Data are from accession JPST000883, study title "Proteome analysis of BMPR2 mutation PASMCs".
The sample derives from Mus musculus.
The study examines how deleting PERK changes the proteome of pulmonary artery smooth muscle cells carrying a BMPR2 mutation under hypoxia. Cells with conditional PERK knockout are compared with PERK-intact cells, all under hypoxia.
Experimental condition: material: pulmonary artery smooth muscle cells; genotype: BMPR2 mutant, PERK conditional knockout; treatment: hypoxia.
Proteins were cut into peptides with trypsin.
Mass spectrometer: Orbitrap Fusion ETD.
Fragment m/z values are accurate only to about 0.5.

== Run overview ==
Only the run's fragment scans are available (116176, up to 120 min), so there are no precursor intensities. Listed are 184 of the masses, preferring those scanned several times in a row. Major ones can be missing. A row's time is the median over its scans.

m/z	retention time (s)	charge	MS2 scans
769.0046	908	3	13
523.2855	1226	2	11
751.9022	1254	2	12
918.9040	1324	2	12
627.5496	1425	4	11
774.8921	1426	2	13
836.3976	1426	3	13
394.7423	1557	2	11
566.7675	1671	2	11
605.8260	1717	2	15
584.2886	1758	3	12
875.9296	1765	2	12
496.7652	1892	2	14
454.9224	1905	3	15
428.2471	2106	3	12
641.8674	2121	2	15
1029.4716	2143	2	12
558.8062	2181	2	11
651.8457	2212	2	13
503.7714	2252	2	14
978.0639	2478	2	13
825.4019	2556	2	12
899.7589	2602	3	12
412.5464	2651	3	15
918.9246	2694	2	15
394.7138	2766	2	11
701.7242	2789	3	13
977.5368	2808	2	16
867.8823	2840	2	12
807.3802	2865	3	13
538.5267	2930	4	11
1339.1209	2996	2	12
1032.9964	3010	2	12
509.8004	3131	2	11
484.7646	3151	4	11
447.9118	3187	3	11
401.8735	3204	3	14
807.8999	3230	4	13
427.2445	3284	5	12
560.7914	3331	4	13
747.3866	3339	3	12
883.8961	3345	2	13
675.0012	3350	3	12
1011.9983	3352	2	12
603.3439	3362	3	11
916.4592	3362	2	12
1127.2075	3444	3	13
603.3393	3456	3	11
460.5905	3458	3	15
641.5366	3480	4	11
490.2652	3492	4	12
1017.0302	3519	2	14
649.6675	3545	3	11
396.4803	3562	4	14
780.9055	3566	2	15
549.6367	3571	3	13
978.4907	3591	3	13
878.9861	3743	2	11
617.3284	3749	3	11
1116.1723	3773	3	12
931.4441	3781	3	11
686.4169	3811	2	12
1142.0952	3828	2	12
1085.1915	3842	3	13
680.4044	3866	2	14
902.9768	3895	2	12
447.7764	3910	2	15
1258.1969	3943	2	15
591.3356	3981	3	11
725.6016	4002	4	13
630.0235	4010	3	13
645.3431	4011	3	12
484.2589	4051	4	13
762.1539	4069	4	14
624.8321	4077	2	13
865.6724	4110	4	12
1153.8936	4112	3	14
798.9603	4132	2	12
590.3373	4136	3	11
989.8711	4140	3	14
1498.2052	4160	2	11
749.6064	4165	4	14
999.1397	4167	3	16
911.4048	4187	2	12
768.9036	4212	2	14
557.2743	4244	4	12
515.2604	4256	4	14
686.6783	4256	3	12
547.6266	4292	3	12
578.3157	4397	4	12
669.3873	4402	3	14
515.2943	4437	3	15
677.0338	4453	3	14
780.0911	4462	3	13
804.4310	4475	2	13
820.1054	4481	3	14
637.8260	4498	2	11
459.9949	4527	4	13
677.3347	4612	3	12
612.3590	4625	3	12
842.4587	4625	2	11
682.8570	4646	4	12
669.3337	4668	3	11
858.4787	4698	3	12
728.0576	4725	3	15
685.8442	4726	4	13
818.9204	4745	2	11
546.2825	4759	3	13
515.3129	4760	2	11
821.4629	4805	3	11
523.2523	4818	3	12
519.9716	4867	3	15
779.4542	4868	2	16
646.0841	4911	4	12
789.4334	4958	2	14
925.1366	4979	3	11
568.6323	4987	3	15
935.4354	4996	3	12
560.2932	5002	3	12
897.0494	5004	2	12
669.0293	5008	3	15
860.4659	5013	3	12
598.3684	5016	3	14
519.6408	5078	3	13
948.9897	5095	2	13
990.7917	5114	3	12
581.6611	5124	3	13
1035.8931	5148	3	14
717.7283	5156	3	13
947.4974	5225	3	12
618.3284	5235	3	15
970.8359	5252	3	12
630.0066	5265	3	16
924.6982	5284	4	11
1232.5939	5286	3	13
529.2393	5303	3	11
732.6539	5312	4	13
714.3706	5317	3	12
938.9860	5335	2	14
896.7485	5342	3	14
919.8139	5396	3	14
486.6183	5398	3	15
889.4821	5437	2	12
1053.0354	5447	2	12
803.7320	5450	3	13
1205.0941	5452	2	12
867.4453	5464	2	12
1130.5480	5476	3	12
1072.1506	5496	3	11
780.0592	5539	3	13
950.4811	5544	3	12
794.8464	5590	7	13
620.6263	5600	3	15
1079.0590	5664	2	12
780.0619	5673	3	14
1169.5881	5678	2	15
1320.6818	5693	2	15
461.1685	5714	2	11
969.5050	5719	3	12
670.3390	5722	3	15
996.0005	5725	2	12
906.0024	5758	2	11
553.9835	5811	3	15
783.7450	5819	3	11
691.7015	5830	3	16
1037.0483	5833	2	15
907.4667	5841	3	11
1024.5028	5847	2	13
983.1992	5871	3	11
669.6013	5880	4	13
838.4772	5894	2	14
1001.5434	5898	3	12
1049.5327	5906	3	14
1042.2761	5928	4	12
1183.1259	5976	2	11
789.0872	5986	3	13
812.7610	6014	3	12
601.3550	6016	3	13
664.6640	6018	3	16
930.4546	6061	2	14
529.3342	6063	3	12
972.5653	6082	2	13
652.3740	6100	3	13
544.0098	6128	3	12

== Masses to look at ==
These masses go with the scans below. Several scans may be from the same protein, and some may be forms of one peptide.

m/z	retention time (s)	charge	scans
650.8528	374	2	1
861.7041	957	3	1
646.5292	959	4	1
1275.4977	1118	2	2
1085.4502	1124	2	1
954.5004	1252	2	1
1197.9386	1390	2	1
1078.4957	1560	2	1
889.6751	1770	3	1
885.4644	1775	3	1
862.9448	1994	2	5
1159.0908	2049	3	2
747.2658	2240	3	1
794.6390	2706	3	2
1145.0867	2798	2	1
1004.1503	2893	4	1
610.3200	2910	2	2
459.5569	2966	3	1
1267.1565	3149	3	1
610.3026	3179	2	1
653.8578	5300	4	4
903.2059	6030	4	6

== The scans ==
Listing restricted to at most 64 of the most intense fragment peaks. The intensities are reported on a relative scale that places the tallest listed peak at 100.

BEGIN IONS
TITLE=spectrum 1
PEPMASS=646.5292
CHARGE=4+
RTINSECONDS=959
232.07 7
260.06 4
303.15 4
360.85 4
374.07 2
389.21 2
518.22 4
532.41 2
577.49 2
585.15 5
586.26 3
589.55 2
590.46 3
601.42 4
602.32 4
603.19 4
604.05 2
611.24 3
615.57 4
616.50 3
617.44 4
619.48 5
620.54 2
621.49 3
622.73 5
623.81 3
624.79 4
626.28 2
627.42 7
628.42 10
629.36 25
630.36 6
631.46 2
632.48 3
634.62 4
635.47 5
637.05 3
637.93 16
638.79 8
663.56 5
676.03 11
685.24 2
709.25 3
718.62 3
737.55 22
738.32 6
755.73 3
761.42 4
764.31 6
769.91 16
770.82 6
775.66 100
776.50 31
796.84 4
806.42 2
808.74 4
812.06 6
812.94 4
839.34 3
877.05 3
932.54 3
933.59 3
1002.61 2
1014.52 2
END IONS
Peak identities: 775.66 y19(3+) | 737.55 y18(3+) | 676.03 y16(3+) | 232.07 a2 | 663.56 y11(2+) | 260.06 b2 | 303.15 y2 | 374.07 b3
Likeliest peptide: C[Carbamidomethyl]VNGQC[Carbamidomethyl]IC[Carbamidomethyl]HEGFTGKDC[Carbamidomethyl]KEQR (confidence 0.99)
Source protein: Tenascin (Tnc, Q80YX1)

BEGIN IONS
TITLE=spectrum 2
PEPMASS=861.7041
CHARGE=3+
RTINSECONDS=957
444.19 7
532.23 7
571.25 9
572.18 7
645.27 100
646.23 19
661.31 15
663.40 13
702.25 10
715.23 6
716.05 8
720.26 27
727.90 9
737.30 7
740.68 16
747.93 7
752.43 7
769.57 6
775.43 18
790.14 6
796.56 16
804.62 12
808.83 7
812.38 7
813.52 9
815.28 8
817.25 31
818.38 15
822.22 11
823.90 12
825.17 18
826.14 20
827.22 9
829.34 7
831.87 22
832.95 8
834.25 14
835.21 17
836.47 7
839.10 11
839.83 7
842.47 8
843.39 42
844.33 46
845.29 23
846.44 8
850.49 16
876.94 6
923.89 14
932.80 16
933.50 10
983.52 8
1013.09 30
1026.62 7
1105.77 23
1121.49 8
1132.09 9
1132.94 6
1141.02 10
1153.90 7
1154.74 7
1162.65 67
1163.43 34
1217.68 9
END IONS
Peak identities: 1162.65 y19(2+) | 817.25 y6-H2O | 1013.09 y16(2+) | 720.26 y5 | 1105.77 y18(2+) | 775.43 y19(3+) | 835.21 y6 | 796.56 y13(2+) | 932.80 y15(2+) or b16(2+) | 818.38 y6-H2O isotope | 663.40 y11(2+) | 1141.02 b19(2+) | 702.25 y5-H2O or b6-NH3 | 727.90 y12(2+) | 1132.09 b19-H2O(2+) | 1121.49 y9 | 815.28 b7-NH3
Likeliest peptide: C[Carbamidomethyl]VNGQC[Carbamidomethyl]IC[Carbamidomethyl]HEGFTGKDC[Carbamidomethyl]KEQR (confidence 0.99)
Source protein: Tenascin (Tnc, Q80YX1)

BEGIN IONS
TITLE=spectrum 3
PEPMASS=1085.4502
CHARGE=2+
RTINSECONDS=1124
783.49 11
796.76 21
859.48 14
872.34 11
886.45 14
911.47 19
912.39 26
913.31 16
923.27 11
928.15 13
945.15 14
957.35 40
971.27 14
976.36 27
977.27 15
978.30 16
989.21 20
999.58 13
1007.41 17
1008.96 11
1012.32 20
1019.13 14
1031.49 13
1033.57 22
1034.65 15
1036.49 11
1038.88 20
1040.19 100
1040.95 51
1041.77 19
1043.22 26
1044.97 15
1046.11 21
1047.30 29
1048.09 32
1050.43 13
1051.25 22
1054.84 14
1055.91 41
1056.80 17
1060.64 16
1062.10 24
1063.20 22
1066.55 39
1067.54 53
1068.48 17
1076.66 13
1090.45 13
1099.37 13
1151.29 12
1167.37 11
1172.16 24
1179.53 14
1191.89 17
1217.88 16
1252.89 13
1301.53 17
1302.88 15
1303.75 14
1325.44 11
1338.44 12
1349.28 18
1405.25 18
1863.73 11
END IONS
Peak identities: 912.39 y8 | 913.31 y8 isotope | 1076.66 precursor-H2O(2+) | 1338.44 y11 | 1863.73 b16
Likeliest peptide: C[Carbamidomethyl]VNGQC[Carbamidomethyl]IC[Carbamidomethyl]HEGFTGKDC[Carbamidomethyl]K (confidence 0.90)
Source protein: Tenascin (Tnc, Q80YX1)

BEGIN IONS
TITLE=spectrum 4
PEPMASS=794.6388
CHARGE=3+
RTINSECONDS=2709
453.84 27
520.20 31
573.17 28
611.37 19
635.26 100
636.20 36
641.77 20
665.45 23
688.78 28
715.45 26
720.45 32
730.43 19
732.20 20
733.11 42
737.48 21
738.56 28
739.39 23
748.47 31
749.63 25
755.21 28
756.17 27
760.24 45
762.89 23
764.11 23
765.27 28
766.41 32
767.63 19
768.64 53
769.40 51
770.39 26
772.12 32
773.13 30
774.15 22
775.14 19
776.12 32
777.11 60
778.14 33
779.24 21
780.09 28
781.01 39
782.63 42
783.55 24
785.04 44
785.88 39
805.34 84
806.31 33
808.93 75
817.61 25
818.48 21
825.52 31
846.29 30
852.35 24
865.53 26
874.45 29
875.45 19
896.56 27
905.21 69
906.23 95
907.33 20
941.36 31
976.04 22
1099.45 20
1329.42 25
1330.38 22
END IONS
Peak identities: 635.26 y5 | 805.34 y7 | 905.21 y15(2+) | 768.64 y13(2+) | 733.11 b6 | 636.20 y5 isotope | 806.31 y7 isotope | 748.47 y6 | 825.52 y14(2+) | 520.20 y4 | 846.29 b7 | 874.45 b15(2+) | 573.17 b5 | 688.78 y12(2+) | 453.84 y8(2+) or y12-H2O(3+) | 865.53 b15-H2O(2+) | 1329.42 b11 | 665.45 b11(2+) | 1330.38 b11 isotope | 611.37 y11-H2O(2+)
Likeliest peptide: C[Pyro-carbamidomethyl]EDGQC[Carbamidomethyl]IC[Carbamidomethyl]HEGFTGLDC[Carbamidomethyl]GQR (confidence 0.70); or something unlisted (confidence 0.30)
Source protein: Tenascin (Tnc, Q80YX1), if the peptide is right

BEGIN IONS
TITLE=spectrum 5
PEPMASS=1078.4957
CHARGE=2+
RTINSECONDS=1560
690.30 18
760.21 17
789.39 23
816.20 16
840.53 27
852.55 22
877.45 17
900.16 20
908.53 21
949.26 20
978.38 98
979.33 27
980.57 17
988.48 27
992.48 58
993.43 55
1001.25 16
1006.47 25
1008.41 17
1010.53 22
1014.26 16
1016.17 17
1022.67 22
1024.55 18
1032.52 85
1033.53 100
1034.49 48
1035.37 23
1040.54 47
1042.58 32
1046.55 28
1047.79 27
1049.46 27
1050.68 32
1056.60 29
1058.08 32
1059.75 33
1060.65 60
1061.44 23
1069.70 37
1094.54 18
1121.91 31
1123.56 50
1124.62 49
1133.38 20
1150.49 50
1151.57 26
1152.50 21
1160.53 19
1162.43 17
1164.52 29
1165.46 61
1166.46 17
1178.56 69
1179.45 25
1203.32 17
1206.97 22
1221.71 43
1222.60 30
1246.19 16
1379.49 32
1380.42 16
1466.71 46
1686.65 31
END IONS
Peak identities: 978.38 y8 | 1178.56 b12 | 1150.49 y10 | 1466.71 y14 | 1069.70 precursor-H2O(2+) | 1379.49 y13 | 1686.65 y16 | 1046.55 b11-NH3 | 979.33 y8 isotope | 988.48 b10-H2O | 1151.57 y10 isotope | 1179.45 b12 isotope | 1006.47 b10 | 908.53 y17(2+) | 1160.53 b12-H2O | 690.30 b6 or y13(2+) | 760.21 y6 | 1380.42 y13 isotope
Likeliest peptide: LKVEGYSGTAGDSMNYHNGR (confidence 0.90)
Source protein: Tenascin (Tnc, Q80YX1)

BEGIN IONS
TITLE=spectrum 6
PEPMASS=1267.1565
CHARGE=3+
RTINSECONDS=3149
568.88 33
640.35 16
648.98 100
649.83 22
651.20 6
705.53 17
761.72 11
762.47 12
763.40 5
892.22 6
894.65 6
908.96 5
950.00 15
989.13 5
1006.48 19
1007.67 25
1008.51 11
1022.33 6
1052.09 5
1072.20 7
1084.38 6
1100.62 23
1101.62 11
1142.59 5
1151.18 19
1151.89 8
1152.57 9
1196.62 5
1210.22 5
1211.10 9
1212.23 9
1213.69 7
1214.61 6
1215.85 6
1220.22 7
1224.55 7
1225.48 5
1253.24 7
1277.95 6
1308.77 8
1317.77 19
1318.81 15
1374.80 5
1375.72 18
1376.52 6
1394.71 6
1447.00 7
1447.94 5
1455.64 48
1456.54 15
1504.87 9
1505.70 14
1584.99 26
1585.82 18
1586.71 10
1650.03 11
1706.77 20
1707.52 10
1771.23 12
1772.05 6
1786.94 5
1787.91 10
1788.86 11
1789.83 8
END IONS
Peak identities: 648.98 y10(2+) | 568.88 y9(2+) | 1584.99 y26(2+) | 1007.67 y16(2+) | 1100.62 y18(2+) | 1317.77 y22(2+) | 1151.18 y19(2+) | 705.53 y11(2+) | 950.00 y15(2+) | 1505.70 y12-NH3 | 761.72 y12(2+) or y19-H2O(3+) | 1504.87 y25(2+) | 1308.77 y22-H2O(2+) | 1224.55 y20(2+) | 1253.24 y21(2+) | 1072.20 y17(2+)
Likeliest peptide: C[Carbamidomethyl]VENEC[Carbamidomethyl]VC[Carbamidomethyl]DEGFTGEDC[Carbamidomethyl]SELIC[Carbamidomethyl]PNDC[Carbamidomethyl]FDRGR (confidence 0.99)
Source protein: Tenascin (Tnc, Q80YX1)

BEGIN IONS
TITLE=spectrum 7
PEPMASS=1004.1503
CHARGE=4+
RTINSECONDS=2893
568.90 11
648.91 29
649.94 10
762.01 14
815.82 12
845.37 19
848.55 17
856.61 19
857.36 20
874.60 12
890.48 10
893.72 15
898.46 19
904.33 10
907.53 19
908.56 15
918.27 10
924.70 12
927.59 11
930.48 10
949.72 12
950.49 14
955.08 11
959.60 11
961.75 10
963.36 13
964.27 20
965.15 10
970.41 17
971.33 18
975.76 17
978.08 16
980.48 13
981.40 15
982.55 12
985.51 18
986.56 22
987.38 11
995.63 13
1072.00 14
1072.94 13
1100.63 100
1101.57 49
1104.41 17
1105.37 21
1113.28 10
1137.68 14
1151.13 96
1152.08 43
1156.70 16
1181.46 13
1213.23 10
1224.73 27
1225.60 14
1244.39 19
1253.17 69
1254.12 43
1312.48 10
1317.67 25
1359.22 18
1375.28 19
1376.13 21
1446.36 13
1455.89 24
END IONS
Peak identities: 1100.63 y18(2+) | 1151.13 y19(2+) | 1253.17 y21(2+) | 648.91 y10(2+) | 1224.73 y20(2+) | 1317.67 y22(2+) | 845.37 b7 | 907.53 b15(2+) or y7-H2O | 1375.28 y23(2+) | 1359.22 b23(2+) | 1104.41 b9 | 1072.00 y17(2+) | 1181.46 b20(2+) | 568.90 y9(2+)
Likeliest peptide: GRC[Carbamidomethyl]VENEC[Carbamidomethyl]VC[Carbamidomethyl]DEGFTGEDC[Carbamidomethyl]SELIC[Carbamidomethyl]PNDC[Carbamidomethyl]FDRGR with an M+1 precursor (confidence 0.90)
Source protein: Tenascin (Tnc, Q80YX1)

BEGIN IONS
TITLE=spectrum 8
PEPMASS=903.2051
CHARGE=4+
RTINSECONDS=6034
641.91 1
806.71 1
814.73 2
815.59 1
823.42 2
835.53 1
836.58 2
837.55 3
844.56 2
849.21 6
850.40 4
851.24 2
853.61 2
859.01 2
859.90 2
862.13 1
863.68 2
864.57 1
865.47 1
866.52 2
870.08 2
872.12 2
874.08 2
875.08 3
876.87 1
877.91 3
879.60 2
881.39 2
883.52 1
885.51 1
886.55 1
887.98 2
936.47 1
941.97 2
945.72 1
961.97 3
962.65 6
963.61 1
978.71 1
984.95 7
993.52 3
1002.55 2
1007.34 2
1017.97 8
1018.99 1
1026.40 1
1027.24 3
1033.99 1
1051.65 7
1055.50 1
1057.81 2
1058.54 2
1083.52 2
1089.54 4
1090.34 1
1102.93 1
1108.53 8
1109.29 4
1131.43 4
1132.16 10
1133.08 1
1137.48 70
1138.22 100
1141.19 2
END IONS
Peak identities: 1137.48 y30(3+) | 961.97 y17(2+)
Likeliest peptide: TVSGNTVEYELHDLEPATEYILSIFAEKGQQK (confidence 0.90)
Source protein: Tenascin (Tnc, Q80YX1)

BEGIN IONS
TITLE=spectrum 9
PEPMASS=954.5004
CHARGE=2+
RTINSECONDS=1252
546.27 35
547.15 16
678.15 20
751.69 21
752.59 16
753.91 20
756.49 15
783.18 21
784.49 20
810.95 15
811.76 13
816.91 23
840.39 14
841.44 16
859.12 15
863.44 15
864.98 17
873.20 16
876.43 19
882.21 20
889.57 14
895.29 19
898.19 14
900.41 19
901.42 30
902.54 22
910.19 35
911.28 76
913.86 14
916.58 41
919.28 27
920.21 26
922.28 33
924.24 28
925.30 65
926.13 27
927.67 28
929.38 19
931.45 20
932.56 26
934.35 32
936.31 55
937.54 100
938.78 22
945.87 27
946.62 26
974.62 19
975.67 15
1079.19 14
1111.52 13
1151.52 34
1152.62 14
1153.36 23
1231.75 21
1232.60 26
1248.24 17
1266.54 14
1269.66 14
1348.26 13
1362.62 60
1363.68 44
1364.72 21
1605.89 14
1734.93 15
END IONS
Peak identities: 911.28 b8 | 1362.62 b12 | 1363.68 b12 isotope | 546.27 y4 | 876.43 y15(2+) | 547.15 y4 isotope
Likeliest peptide: RLEEQAALHKADIEER (confidence 0.45); or EVSGIKAAYEAELGDARK with an M+1 precursor (confidence 0.10); or something unlisted (confidence 0.45)
Source protein: Plectin (Plec, Q9QXS1), if the peptide is right

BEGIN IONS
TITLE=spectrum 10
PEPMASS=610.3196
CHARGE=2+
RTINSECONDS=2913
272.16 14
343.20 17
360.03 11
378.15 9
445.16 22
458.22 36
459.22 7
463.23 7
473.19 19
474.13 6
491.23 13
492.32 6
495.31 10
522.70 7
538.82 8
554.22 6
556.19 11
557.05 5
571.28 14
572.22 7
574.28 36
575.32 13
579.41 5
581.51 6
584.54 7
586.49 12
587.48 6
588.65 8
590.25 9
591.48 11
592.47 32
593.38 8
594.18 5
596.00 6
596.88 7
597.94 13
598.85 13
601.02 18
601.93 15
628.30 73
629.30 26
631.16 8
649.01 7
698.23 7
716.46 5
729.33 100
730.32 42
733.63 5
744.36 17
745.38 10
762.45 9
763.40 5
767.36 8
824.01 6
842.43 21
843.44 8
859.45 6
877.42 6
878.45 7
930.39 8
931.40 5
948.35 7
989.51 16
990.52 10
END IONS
Peak identities: 729.33 y7 | 628.30 y6 | 730.32 y7 isotope | 574.28 b5-H2O | 458.22 y4 | 592.47 b5 | 629.30 y6 isotope | 842.43 y8 | 473.19 b4-H2O | 343.20 y3 | 744.36 b7-H2O | 989.51 y9 | 571.28 y5 | 272.16 y2 | 575.32 b5-H2O isotope | 491.23 b4 | 495.31 y9(2+) | 745.38 b7-H2O isotope | 990.52 y9 isotope | 378.15 b3 | 762.45 b7 | 843.44 y8 isotope | 930.39 b9-H2O | 593.38 b5 isotope | 463.23 a4 | 459.22 y4 isotope | 572.22 y5 isotope | 948.35 b9 | 877.42 b8 | 554.22 y5-NH3 | 474.13 b4-H2O isotope | 859.45 b8-H2O | 931.40 b9-H2O isotope | 763.40 b7 isotope
Likeliest peptide: ETFITGLDAPR (confidence 0.99)
Source protein: Tenascin (Tnc, Q80YX1)

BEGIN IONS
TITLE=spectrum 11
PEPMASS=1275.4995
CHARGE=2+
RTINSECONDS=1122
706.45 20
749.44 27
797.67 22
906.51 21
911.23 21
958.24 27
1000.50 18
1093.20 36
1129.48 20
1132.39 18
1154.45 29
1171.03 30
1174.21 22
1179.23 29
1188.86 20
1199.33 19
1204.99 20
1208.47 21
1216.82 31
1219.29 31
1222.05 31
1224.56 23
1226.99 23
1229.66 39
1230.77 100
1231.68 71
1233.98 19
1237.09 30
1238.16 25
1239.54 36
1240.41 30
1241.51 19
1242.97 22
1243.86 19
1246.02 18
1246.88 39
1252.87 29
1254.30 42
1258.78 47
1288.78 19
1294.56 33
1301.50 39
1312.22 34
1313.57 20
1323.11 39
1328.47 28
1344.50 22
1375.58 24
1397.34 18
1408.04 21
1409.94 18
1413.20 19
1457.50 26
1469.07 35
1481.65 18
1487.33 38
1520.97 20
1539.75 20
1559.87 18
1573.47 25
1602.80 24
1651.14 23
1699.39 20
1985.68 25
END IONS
Peak identities: 1093.20 b9 | 1222.05 b10 | 1328.47 y11 | 1457.50 y12 | 706.45 y5
Likeliest peptide: C[Carbamidomethyl]VNGQC[Carbamidomethyl]VC[Carbamidomethyl]DEGYTGEDC[Carbamidomethyl]SQRR (confidence 0.60); or something unlisted (confidence 0.40)
Source protein: Tenascin (Tnc, Q80YX1), if the peptide is right

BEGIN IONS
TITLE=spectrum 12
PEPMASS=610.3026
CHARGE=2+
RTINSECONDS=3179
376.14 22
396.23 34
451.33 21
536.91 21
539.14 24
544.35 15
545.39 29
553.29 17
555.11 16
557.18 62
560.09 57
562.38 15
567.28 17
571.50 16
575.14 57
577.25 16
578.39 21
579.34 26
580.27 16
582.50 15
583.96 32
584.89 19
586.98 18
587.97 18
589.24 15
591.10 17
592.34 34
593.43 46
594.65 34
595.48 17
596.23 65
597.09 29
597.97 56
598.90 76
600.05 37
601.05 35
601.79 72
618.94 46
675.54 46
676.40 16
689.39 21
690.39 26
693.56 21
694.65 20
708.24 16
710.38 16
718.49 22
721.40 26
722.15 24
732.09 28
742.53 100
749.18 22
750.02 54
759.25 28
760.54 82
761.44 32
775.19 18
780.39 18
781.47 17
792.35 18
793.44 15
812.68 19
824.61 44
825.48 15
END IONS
Peak identities: -
Likeliest peptide: unknown

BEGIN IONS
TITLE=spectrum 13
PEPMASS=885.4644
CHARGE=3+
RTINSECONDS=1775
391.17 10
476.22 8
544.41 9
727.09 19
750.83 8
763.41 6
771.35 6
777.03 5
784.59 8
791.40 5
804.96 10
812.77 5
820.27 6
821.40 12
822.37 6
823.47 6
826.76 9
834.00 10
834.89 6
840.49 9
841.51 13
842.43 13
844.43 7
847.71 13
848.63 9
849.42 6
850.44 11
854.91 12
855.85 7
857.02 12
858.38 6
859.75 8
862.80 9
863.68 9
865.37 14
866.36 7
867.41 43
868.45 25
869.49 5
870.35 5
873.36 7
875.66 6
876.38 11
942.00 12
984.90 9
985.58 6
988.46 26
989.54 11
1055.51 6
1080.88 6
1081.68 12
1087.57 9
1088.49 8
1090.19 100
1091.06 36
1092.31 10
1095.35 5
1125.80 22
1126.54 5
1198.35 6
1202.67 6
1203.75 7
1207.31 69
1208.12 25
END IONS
Peak identities: 1090.19 y21(2+) | 1207.31 y23(2+) | 988.46 y9 | 1125.80 y22(2+) | 727.09 b14(2+) or y21(3+) | 989.54 y9 isotope | 834.00 b16(2+) | 544.41 y10(2+) | 1087.57 y10 | 984.90 y19(2+) | 826.76 y15(2+) | 784.59 b15(2+) | 476.22 b4 | 763.41 y7 | 1202.67 y11
Likeliest peptide: IKYAPISGGDHAEIDVPKSQQATTK (confidence 0.90)
Source protein: Tenascin (Tnc, Q80YX1)

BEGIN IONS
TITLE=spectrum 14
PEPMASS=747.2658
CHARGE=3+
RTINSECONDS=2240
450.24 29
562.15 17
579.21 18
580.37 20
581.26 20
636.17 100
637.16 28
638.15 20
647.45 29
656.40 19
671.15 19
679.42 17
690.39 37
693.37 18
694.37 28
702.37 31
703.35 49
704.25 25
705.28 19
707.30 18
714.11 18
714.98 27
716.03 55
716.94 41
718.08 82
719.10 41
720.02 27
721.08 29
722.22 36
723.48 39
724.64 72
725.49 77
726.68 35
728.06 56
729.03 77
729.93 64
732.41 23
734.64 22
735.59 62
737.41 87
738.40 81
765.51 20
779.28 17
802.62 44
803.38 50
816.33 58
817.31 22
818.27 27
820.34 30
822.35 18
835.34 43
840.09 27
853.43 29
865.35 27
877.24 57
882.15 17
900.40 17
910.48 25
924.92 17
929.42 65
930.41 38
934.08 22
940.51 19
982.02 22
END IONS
Peak identities: 636.17 y5 | 737.41 y6 | 703.35 y11(2+) | 835.34 b7 | 722.22 b6 | 450.24 y3 | 637.16 y5 isotope | 818.27 b7-NH3 | 840.09 y13(2+) | 934.08 y15(2+) | 579.21 y4 | 900.40 y7 | 562.15 b5 or y4-NH3
Likeliest peptide: C[Carbamidomethyl]VNGMC[Carbamidomethyl]IC[Carbamidomethyl]DDDYTGEDC[Carbamidomethyl]R (confidence 0.99)
Source protein: Tenascin (Tnc, Q80YX1)

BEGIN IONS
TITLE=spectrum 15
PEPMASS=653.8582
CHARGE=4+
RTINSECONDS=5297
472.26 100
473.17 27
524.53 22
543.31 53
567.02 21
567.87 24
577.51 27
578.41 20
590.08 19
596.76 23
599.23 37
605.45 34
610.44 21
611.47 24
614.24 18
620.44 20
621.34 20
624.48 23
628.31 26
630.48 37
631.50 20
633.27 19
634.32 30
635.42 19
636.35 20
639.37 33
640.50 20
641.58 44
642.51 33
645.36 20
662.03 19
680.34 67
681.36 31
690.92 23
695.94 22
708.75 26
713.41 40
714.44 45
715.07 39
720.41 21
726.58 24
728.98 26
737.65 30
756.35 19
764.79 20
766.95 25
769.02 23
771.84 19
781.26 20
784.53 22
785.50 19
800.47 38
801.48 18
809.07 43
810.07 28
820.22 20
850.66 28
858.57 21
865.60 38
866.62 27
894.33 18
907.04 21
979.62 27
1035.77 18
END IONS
Peak identities: 472.26 y4 | 680.34 b7 | 543.31 y5 | 713.41 y7 | 800.47 y8 | 681.36 b7 isotope | 850.66 b16(2+) | 473.17 y4 isotope | 769.02 b15(2+) | 907.04 b17(2+) | 801.48 y8 isotope | 1035.77 b20(2+)
Likeliest peptide: TAHISGLPPSTDFIVYLSGIAPSIR (confidence 0.90)
Source protein: Tenascin (Tnc, Q80YX1)

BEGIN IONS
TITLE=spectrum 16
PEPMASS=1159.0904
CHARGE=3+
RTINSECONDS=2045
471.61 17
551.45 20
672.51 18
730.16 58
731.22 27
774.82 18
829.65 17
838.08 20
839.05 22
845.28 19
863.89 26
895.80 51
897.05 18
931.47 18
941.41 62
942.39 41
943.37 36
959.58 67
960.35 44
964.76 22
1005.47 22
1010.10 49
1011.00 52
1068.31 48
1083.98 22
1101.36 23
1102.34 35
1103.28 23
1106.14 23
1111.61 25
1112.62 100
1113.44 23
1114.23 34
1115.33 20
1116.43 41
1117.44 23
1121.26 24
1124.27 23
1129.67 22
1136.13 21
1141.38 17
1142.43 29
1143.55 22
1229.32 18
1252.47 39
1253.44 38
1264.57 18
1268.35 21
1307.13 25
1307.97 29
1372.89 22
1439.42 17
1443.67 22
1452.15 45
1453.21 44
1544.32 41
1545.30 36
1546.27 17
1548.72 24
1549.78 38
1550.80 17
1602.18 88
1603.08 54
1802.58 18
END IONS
Peak identities: 1112.62 y21(2+) | 959.58 y18(2+) | 730.16 y7 | 895.80 y16(2+) | 1068.31 y29(3+) | 1452.15 y26(2+) | 1544.32 y28(2+) | 1252.47 b10 | 1253.44 b10 isotope | 1102.34 y10 | 1307.97 y24(2+) | 731.22 y7 isotope | 1103.28 y10 isotope | 1083.98 y20(2+) | 845.28 y8 | 931.47 y17(2+) | 672.51 y12(2+) | 1439.42 b12-NH3 | 471.61 y9(2+)
Likeliest peptide: C[Carbamidomethyl]LNGQC[Carbamidomethyl]EC[Carbamidomethyl]DDGFTGADC[Carbamidomethyl]GDLQC[Carbamidomethyl]PN[Deamidated]GC[Carbamidomethyl]SGHGR (confidence 0.85); or something unlisted (confidence 0.15)
Source protein: Tenascin (Tnc, Q80YX1)

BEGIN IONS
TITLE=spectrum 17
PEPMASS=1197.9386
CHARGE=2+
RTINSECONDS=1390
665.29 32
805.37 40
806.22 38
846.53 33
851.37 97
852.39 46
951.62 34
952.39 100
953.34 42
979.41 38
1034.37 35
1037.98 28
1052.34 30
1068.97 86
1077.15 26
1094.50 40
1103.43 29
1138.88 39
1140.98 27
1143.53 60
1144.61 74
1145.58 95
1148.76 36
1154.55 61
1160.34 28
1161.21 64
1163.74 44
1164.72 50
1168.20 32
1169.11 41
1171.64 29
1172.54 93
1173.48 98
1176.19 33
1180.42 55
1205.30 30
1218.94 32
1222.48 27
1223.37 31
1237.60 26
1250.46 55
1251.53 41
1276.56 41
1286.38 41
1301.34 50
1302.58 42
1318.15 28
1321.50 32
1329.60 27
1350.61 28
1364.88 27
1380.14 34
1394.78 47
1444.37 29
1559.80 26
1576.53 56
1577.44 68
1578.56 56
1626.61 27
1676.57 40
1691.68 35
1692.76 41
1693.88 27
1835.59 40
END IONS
Peak identities: 952.39 y8 | 851.37 y7 | 1172.54 y10 | 1577.44 y13 isotope | 1576.53 y13 | 852.39 y7 isotope | 953.34 y8 isotope | 1835.59 y15 | 1094.50 b9 | 979.41 b8 | 665.29 y5 | 1223.37 b10 | 1205.30 b10-H2O
Likeliest peptide: C[Carbamidomethyl]VN[Deamidated]GQC[Carbamidomethyl]VC[Carbamidomethyl]DEGYTGEDC[Carbamidomethyl]SQR (confidence 0.75); or C[Carbamidomethyl]VNGQ[Deamidated]C[Carbamidomethyl]VC[Carbamidomethyl]DEGYTGEDC[Carbamidomethyl]SQR (confidence 0.05); or something unlisted (confidence 0.20)
Source protein: Tenascin (Tnc, Q80YX1), if the peptide is right

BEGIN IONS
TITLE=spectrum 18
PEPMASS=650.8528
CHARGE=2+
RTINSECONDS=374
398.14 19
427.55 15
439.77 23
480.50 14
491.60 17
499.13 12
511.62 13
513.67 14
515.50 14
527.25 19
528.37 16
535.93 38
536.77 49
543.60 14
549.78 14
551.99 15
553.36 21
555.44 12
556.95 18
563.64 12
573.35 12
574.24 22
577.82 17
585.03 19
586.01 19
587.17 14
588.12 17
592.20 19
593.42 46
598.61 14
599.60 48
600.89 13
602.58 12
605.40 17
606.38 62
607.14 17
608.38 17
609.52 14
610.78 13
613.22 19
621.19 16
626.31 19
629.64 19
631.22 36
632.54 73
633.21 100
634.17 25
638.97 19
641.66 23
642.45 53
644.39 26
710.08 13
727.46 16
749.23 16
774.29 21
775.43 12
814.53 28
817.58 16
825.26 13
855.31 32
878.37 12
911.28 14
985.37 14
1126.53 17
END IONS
Peak identities: 855.31 b7 | 574.24 y5 | 774.29 y7 | 398.14 b3 | 527.25 b4 | 1126.53 b10 | 775.43 y7 isotope
Likeliest peptide: LRKEAEQEAAR (confidence 0.99)
Source protein: Plectin (Plec, Q9QXS1)

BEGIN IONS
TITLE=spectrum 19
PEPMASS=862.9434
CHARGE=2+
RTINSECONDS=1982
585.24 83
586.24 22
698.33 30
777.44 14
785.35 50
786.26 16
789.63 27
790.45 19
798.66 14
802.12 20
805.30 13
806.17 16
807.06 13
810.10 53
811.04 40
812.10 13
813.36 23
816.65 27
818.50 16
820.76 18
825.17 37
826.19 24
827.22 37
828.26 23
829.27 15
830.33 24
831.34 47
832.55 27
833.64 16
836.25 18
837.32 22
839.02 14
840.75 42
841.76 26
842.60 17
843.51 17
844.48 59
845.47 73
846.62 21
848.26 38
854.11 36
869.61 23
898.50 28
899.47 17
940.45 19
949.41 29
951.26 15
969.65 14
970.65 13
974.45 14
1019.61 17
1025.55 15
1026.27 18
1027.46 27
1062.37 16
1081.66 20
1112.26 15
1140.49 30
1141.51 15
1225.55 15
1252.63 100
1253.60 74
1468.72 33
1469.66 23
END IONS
Peak identities: 1252.63 y11 | 585.24 y5 | 1253.60 y11 isotope | 785.35 y7 | 827.22 b7 | 854.11 precursor-H2O(2+) | 1468.72 y13 | 698.33 y6 or b6 | 1140.49 b10 | 898.50 y8 | 1027.46 y9 or b9 | 1469.66 y13 isotope | 828.26 b7 isotope | 586.24 y5 isotope | 940.45 b8 | 899.47 y8 isotope | 786.26 y7 isotope | 1141.51 b10 isotope
Likeliest peptide: KQSEPQEISLPSPER (confidence 0.99)
Source protein: Tenascin (Tnc, Q80YX1)

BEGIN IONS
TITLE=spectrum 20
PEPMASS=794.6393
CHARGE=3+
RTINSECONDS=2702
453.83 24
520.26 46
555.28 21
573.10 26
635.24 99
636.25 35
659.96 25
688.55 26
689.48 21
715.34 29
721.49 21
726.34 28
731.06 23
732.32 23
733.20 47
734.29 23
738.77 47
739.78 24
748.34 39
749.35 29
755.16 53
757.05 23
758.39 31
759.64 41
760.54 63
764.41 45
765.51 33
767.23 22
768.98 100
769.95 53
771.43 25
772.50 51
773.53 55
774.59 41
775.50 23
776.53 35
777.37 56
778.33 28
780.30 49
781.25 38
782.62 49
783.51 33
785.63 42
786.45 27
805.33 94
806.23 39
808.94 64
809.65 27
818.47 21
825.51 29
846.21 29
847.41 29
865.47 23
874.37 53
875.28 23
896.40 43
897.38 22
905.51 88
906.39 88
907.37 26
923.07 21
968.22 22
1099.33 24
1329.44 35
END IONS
Peak identities: 768.98 y13(2+) | 635.24 y5 | 805.33 y7 | 906.39 y8 | 905.51 y15(2+) | 874.37 b15(2+) | 733.20 b6 | 738.77 b12(2+) | 520.26 y4 | 748.34 y6 | 806.23 y7 isotope | 1329.44 b11 | 636.25 y5 isotope | 846.21 b7 | 825.51 y14(2+) | 573.10 b5 | 907.37 y8 isotope | 453.83 y8(2+) or y12-H2O(3+) | 865.47 b15-H2O(2+) | 734.29 b6 isotope | 923.07 b16-H2O(2+)
Likeliest peptide: C[Pyro-carbamidomethyl]EDGQC[Carbamidomethyl]IC[Carbamidomethyl]HEGFTGLDC[Carbamidomethyl]GQR (confidence 0.70); or something unlisted (confidence 0.30)
Source protein: Tenascin (Tnc, Q80YX1), if the peptide is right

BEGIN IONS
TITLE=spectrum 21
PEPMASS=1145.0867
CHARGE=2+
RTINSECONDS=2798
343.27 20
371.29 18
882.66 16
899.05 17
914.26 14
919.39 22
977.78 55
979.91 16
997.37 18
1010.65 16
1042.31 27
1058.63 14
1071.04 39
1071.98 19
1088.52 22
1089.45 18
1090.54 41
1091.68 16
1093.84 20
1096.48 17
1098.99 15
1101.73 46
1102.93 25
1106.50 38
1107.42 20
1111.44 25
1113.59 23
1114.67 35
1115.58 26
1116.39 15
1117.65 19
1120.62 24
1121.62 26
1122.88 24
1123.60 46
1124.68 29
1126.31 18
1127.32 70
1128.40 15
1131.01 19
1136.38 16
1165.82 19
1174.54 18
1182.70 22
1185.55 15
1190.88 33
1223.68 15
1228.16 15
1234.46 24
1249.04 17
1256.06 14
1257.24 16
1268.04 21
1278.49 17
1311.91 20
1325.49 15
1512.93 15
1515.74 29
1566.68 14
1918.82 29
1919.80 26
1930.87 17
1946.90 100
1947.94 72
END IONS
Peak identities: 1946.90 b18 | 1947.94 b18 isotope | 1090.54 y10 | 1515.74 y14 | 1918.82 y18 | 1919.80 y18 isotope | 343.27 y3 or a3 | 371.29 b3 | 1091.68 y10 isotope
Likeliest peptide: RVDMASNPAKETFITGLDAPR (confidence 0.90)
Source protein: Tenascin (Tnc, Q80YX1)

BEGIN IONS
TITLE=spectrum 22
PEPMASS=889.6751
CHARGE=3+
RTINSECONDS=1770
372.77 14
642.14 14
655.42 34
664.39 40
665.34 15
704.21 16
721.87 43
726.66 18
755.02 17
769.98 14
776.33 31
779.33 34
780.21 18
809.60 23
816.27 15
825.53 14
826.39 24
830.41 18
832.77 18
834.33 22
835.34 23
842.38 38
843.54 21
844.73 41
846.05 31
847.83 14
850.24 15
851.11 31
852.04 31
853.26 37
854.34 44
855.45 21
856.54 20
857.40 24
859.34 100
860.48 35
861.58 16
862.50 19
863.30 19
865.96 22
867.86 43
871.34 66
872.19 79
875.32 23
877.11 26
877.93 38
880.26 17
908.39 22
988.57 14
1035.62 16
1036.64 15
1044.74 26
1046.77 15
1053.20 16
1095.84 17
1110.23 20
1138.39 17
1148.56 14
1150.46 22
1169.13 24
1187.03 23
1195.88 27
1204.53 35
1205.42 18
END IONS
Peak identities: 721.87 y11(2+) | 664.39 y10(2+) | 1204.53 y19(2+) | 779.33 y12(2+) | 1169.13 b19(2+) | 835.34 b7 | 704.21 b6-H2O
Likeliest peptide: C[Carbamidomethyl]VNGMC[Carbamidomethyl]IC[Carbamidomethyl]DDDYTGEDC[Carbamidomethyl]RDRR (confidence 0.90)
Source protein: Tenascin (Tnc, Q80YX1)

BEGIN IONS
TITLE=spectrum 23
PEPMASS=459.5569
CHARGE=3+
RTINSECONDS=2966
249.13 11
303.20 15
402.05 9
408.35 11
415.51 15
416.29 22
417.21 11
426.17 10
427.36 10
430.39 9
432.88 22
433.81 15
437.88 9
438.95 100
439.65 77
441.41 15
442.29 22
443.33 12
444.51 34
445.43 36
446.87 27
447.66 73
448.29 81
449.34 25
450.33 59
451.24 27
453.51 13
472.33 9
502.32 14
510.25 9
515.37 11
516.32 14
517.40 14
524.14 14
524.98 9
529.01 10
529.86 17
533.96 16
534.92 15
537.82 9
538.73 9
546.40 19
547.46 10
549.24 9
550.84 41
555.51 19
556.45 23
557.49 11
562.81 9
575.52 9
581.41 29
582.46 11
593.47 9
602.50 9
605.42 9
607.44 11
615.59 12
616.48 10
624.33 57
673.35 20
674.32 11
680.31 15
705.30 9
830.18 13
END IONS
Peak identities: 624.33 y12(2+) | 444.51 y8(2+) or y4 | 303.20 b6(2+) | 516.32 y10(2+)
Likeliest peptide: ESEGSDDNVALLK (confidence 0.90)
Source protein: Protein inturned (Intu, Q059U7)

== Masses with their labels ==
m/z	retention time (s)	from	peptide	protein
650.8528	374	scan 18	LRKEAEQEAAR	Plec
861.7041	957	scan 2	C[Carbamidomethyl]VNGQC[Carbamidomethyl]IC[Carbamidomethyl]HEGFTGKDC[Carbamidomethyl]KEQR	Tnc
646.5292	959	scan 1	C[Carbamidomethyl]VNGQC[Carbamidomethyl]IC[Carbamidomethyl]HEGFTGKDC[Carbamidomethyl]KEQR	Tnc
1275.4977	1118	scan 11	C[Carbamidomethyl]VNGQC[Carbamidomethyl]VC[Carbamidomethyl]DEGYTGEDC[Carbamidomethyl]SQRR (uncertain)	Tnc, if the peptide is right
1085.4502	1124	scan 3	C[Carbamidomethyl]VNGQC[Carbamidomethyl]IC[Carbamidomethyl]HEGFTGKDC[Carbamidomethyl]K	Tnc
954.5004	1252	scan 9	RLEEQAALHKADIEER (only a guess)	Plec, if the peptide is right
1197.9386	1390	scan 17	C[Carbamidomethyl]VN[Deamidated]GQC[Carbamidomethyl]VC[Carbamidomethyl]DEGYTGEDC[Carbamidomethyl]SQR (uncertain)	Tnc, if the peptide is right
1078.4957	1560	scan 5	LKVEGYSGTAGDSMNYHNGR	Tnc
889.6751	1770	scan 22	C[Carbamidomethyl]VNGMC[Carbamidomethyl]IC[Carbamidomethyl]DDDYTGEDC[Carbamidomethyl]RDRR	Tnc
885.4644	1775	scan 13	IKYAPISGGDHAEIDVPKSQQATTK	Tnc
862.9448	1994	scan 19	KQSEPQEISLPSPER	Tnc
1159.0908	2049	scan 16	C[Carbamidomethyl]LNGQC[Carbamidomethyl]EC[Carbamidomethyl]DDGFTGADC[Carbamidomethyl]GDLQC[Carbamidomethyl]PN[Deamidated]GC[Carbamidomethyl]SGHGR	Tnc
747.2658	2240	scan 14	C[Carbamidomethyl]VNGMC[Carbamidomethyl]IC[Carbamidomethyl]DDDYTGEDC[Carbamidomethyl]R	Tnc
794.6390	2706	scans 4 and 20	C[Pyro-carbamidomethyl]EDGQC[Carbamidomethyl]IC[Carbamidomethyl]HEGFTGLDC[Carbamidomethyl]GQR (uncertain)	Tnc, if the peptide is right
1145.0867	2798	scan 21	RVDMASNPAKETFITGLDAPR	Tnc
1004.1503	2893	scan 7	GRC[Carbamidomethyl]VENEC[Carbamidomethyl]VC[Carbamidomethyl]DEGFTGEDC[Carbamidomethyl]SELIC[Carbamidomethyl]PNDC[Carbamidomethyl]FDRGR with an M+1 precursor	Tnc
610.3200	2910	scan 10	ETFITGLDAPR	Tnc
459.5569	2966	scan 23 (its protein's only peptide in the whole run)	ESEGSDDNVALLK	Intu (rests on one peptide)
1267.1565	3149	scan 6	C[Carbamidomethyl]VENEC[Carbamidomethyl]VC[Carbamidomethyl]DEGFTGEDC[Carbamidomethyl]SELIC[Carbamidomethyl]PNDC[Carbamidomethyl]FDRGR	Tnc
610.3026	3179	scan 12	not assigned	-
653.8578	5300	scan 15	TAHISGLPPSTDFIVYLSGIAPSIR	Tnc
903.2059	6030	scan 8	TVSGNTVEYELHDLEPATEYILSIFAEKGQQK	Tnc

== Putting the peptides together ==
- Scans 1, 2, 3, 5, 6, 7, 8, 10, 13, 14, 15, 16, 19, 21 and 22: 14 peptides of Tenascin (Tnc, Q80YX1). These scans cover residues 292-324, 387-417, 480-500, 542-562, 877-897, 925-949, 1401-1425, 1568-1582, 1753-1784 and 2010-2029 of its 2110 residues. Scans 4, 11, 17 and 20 may belong here too.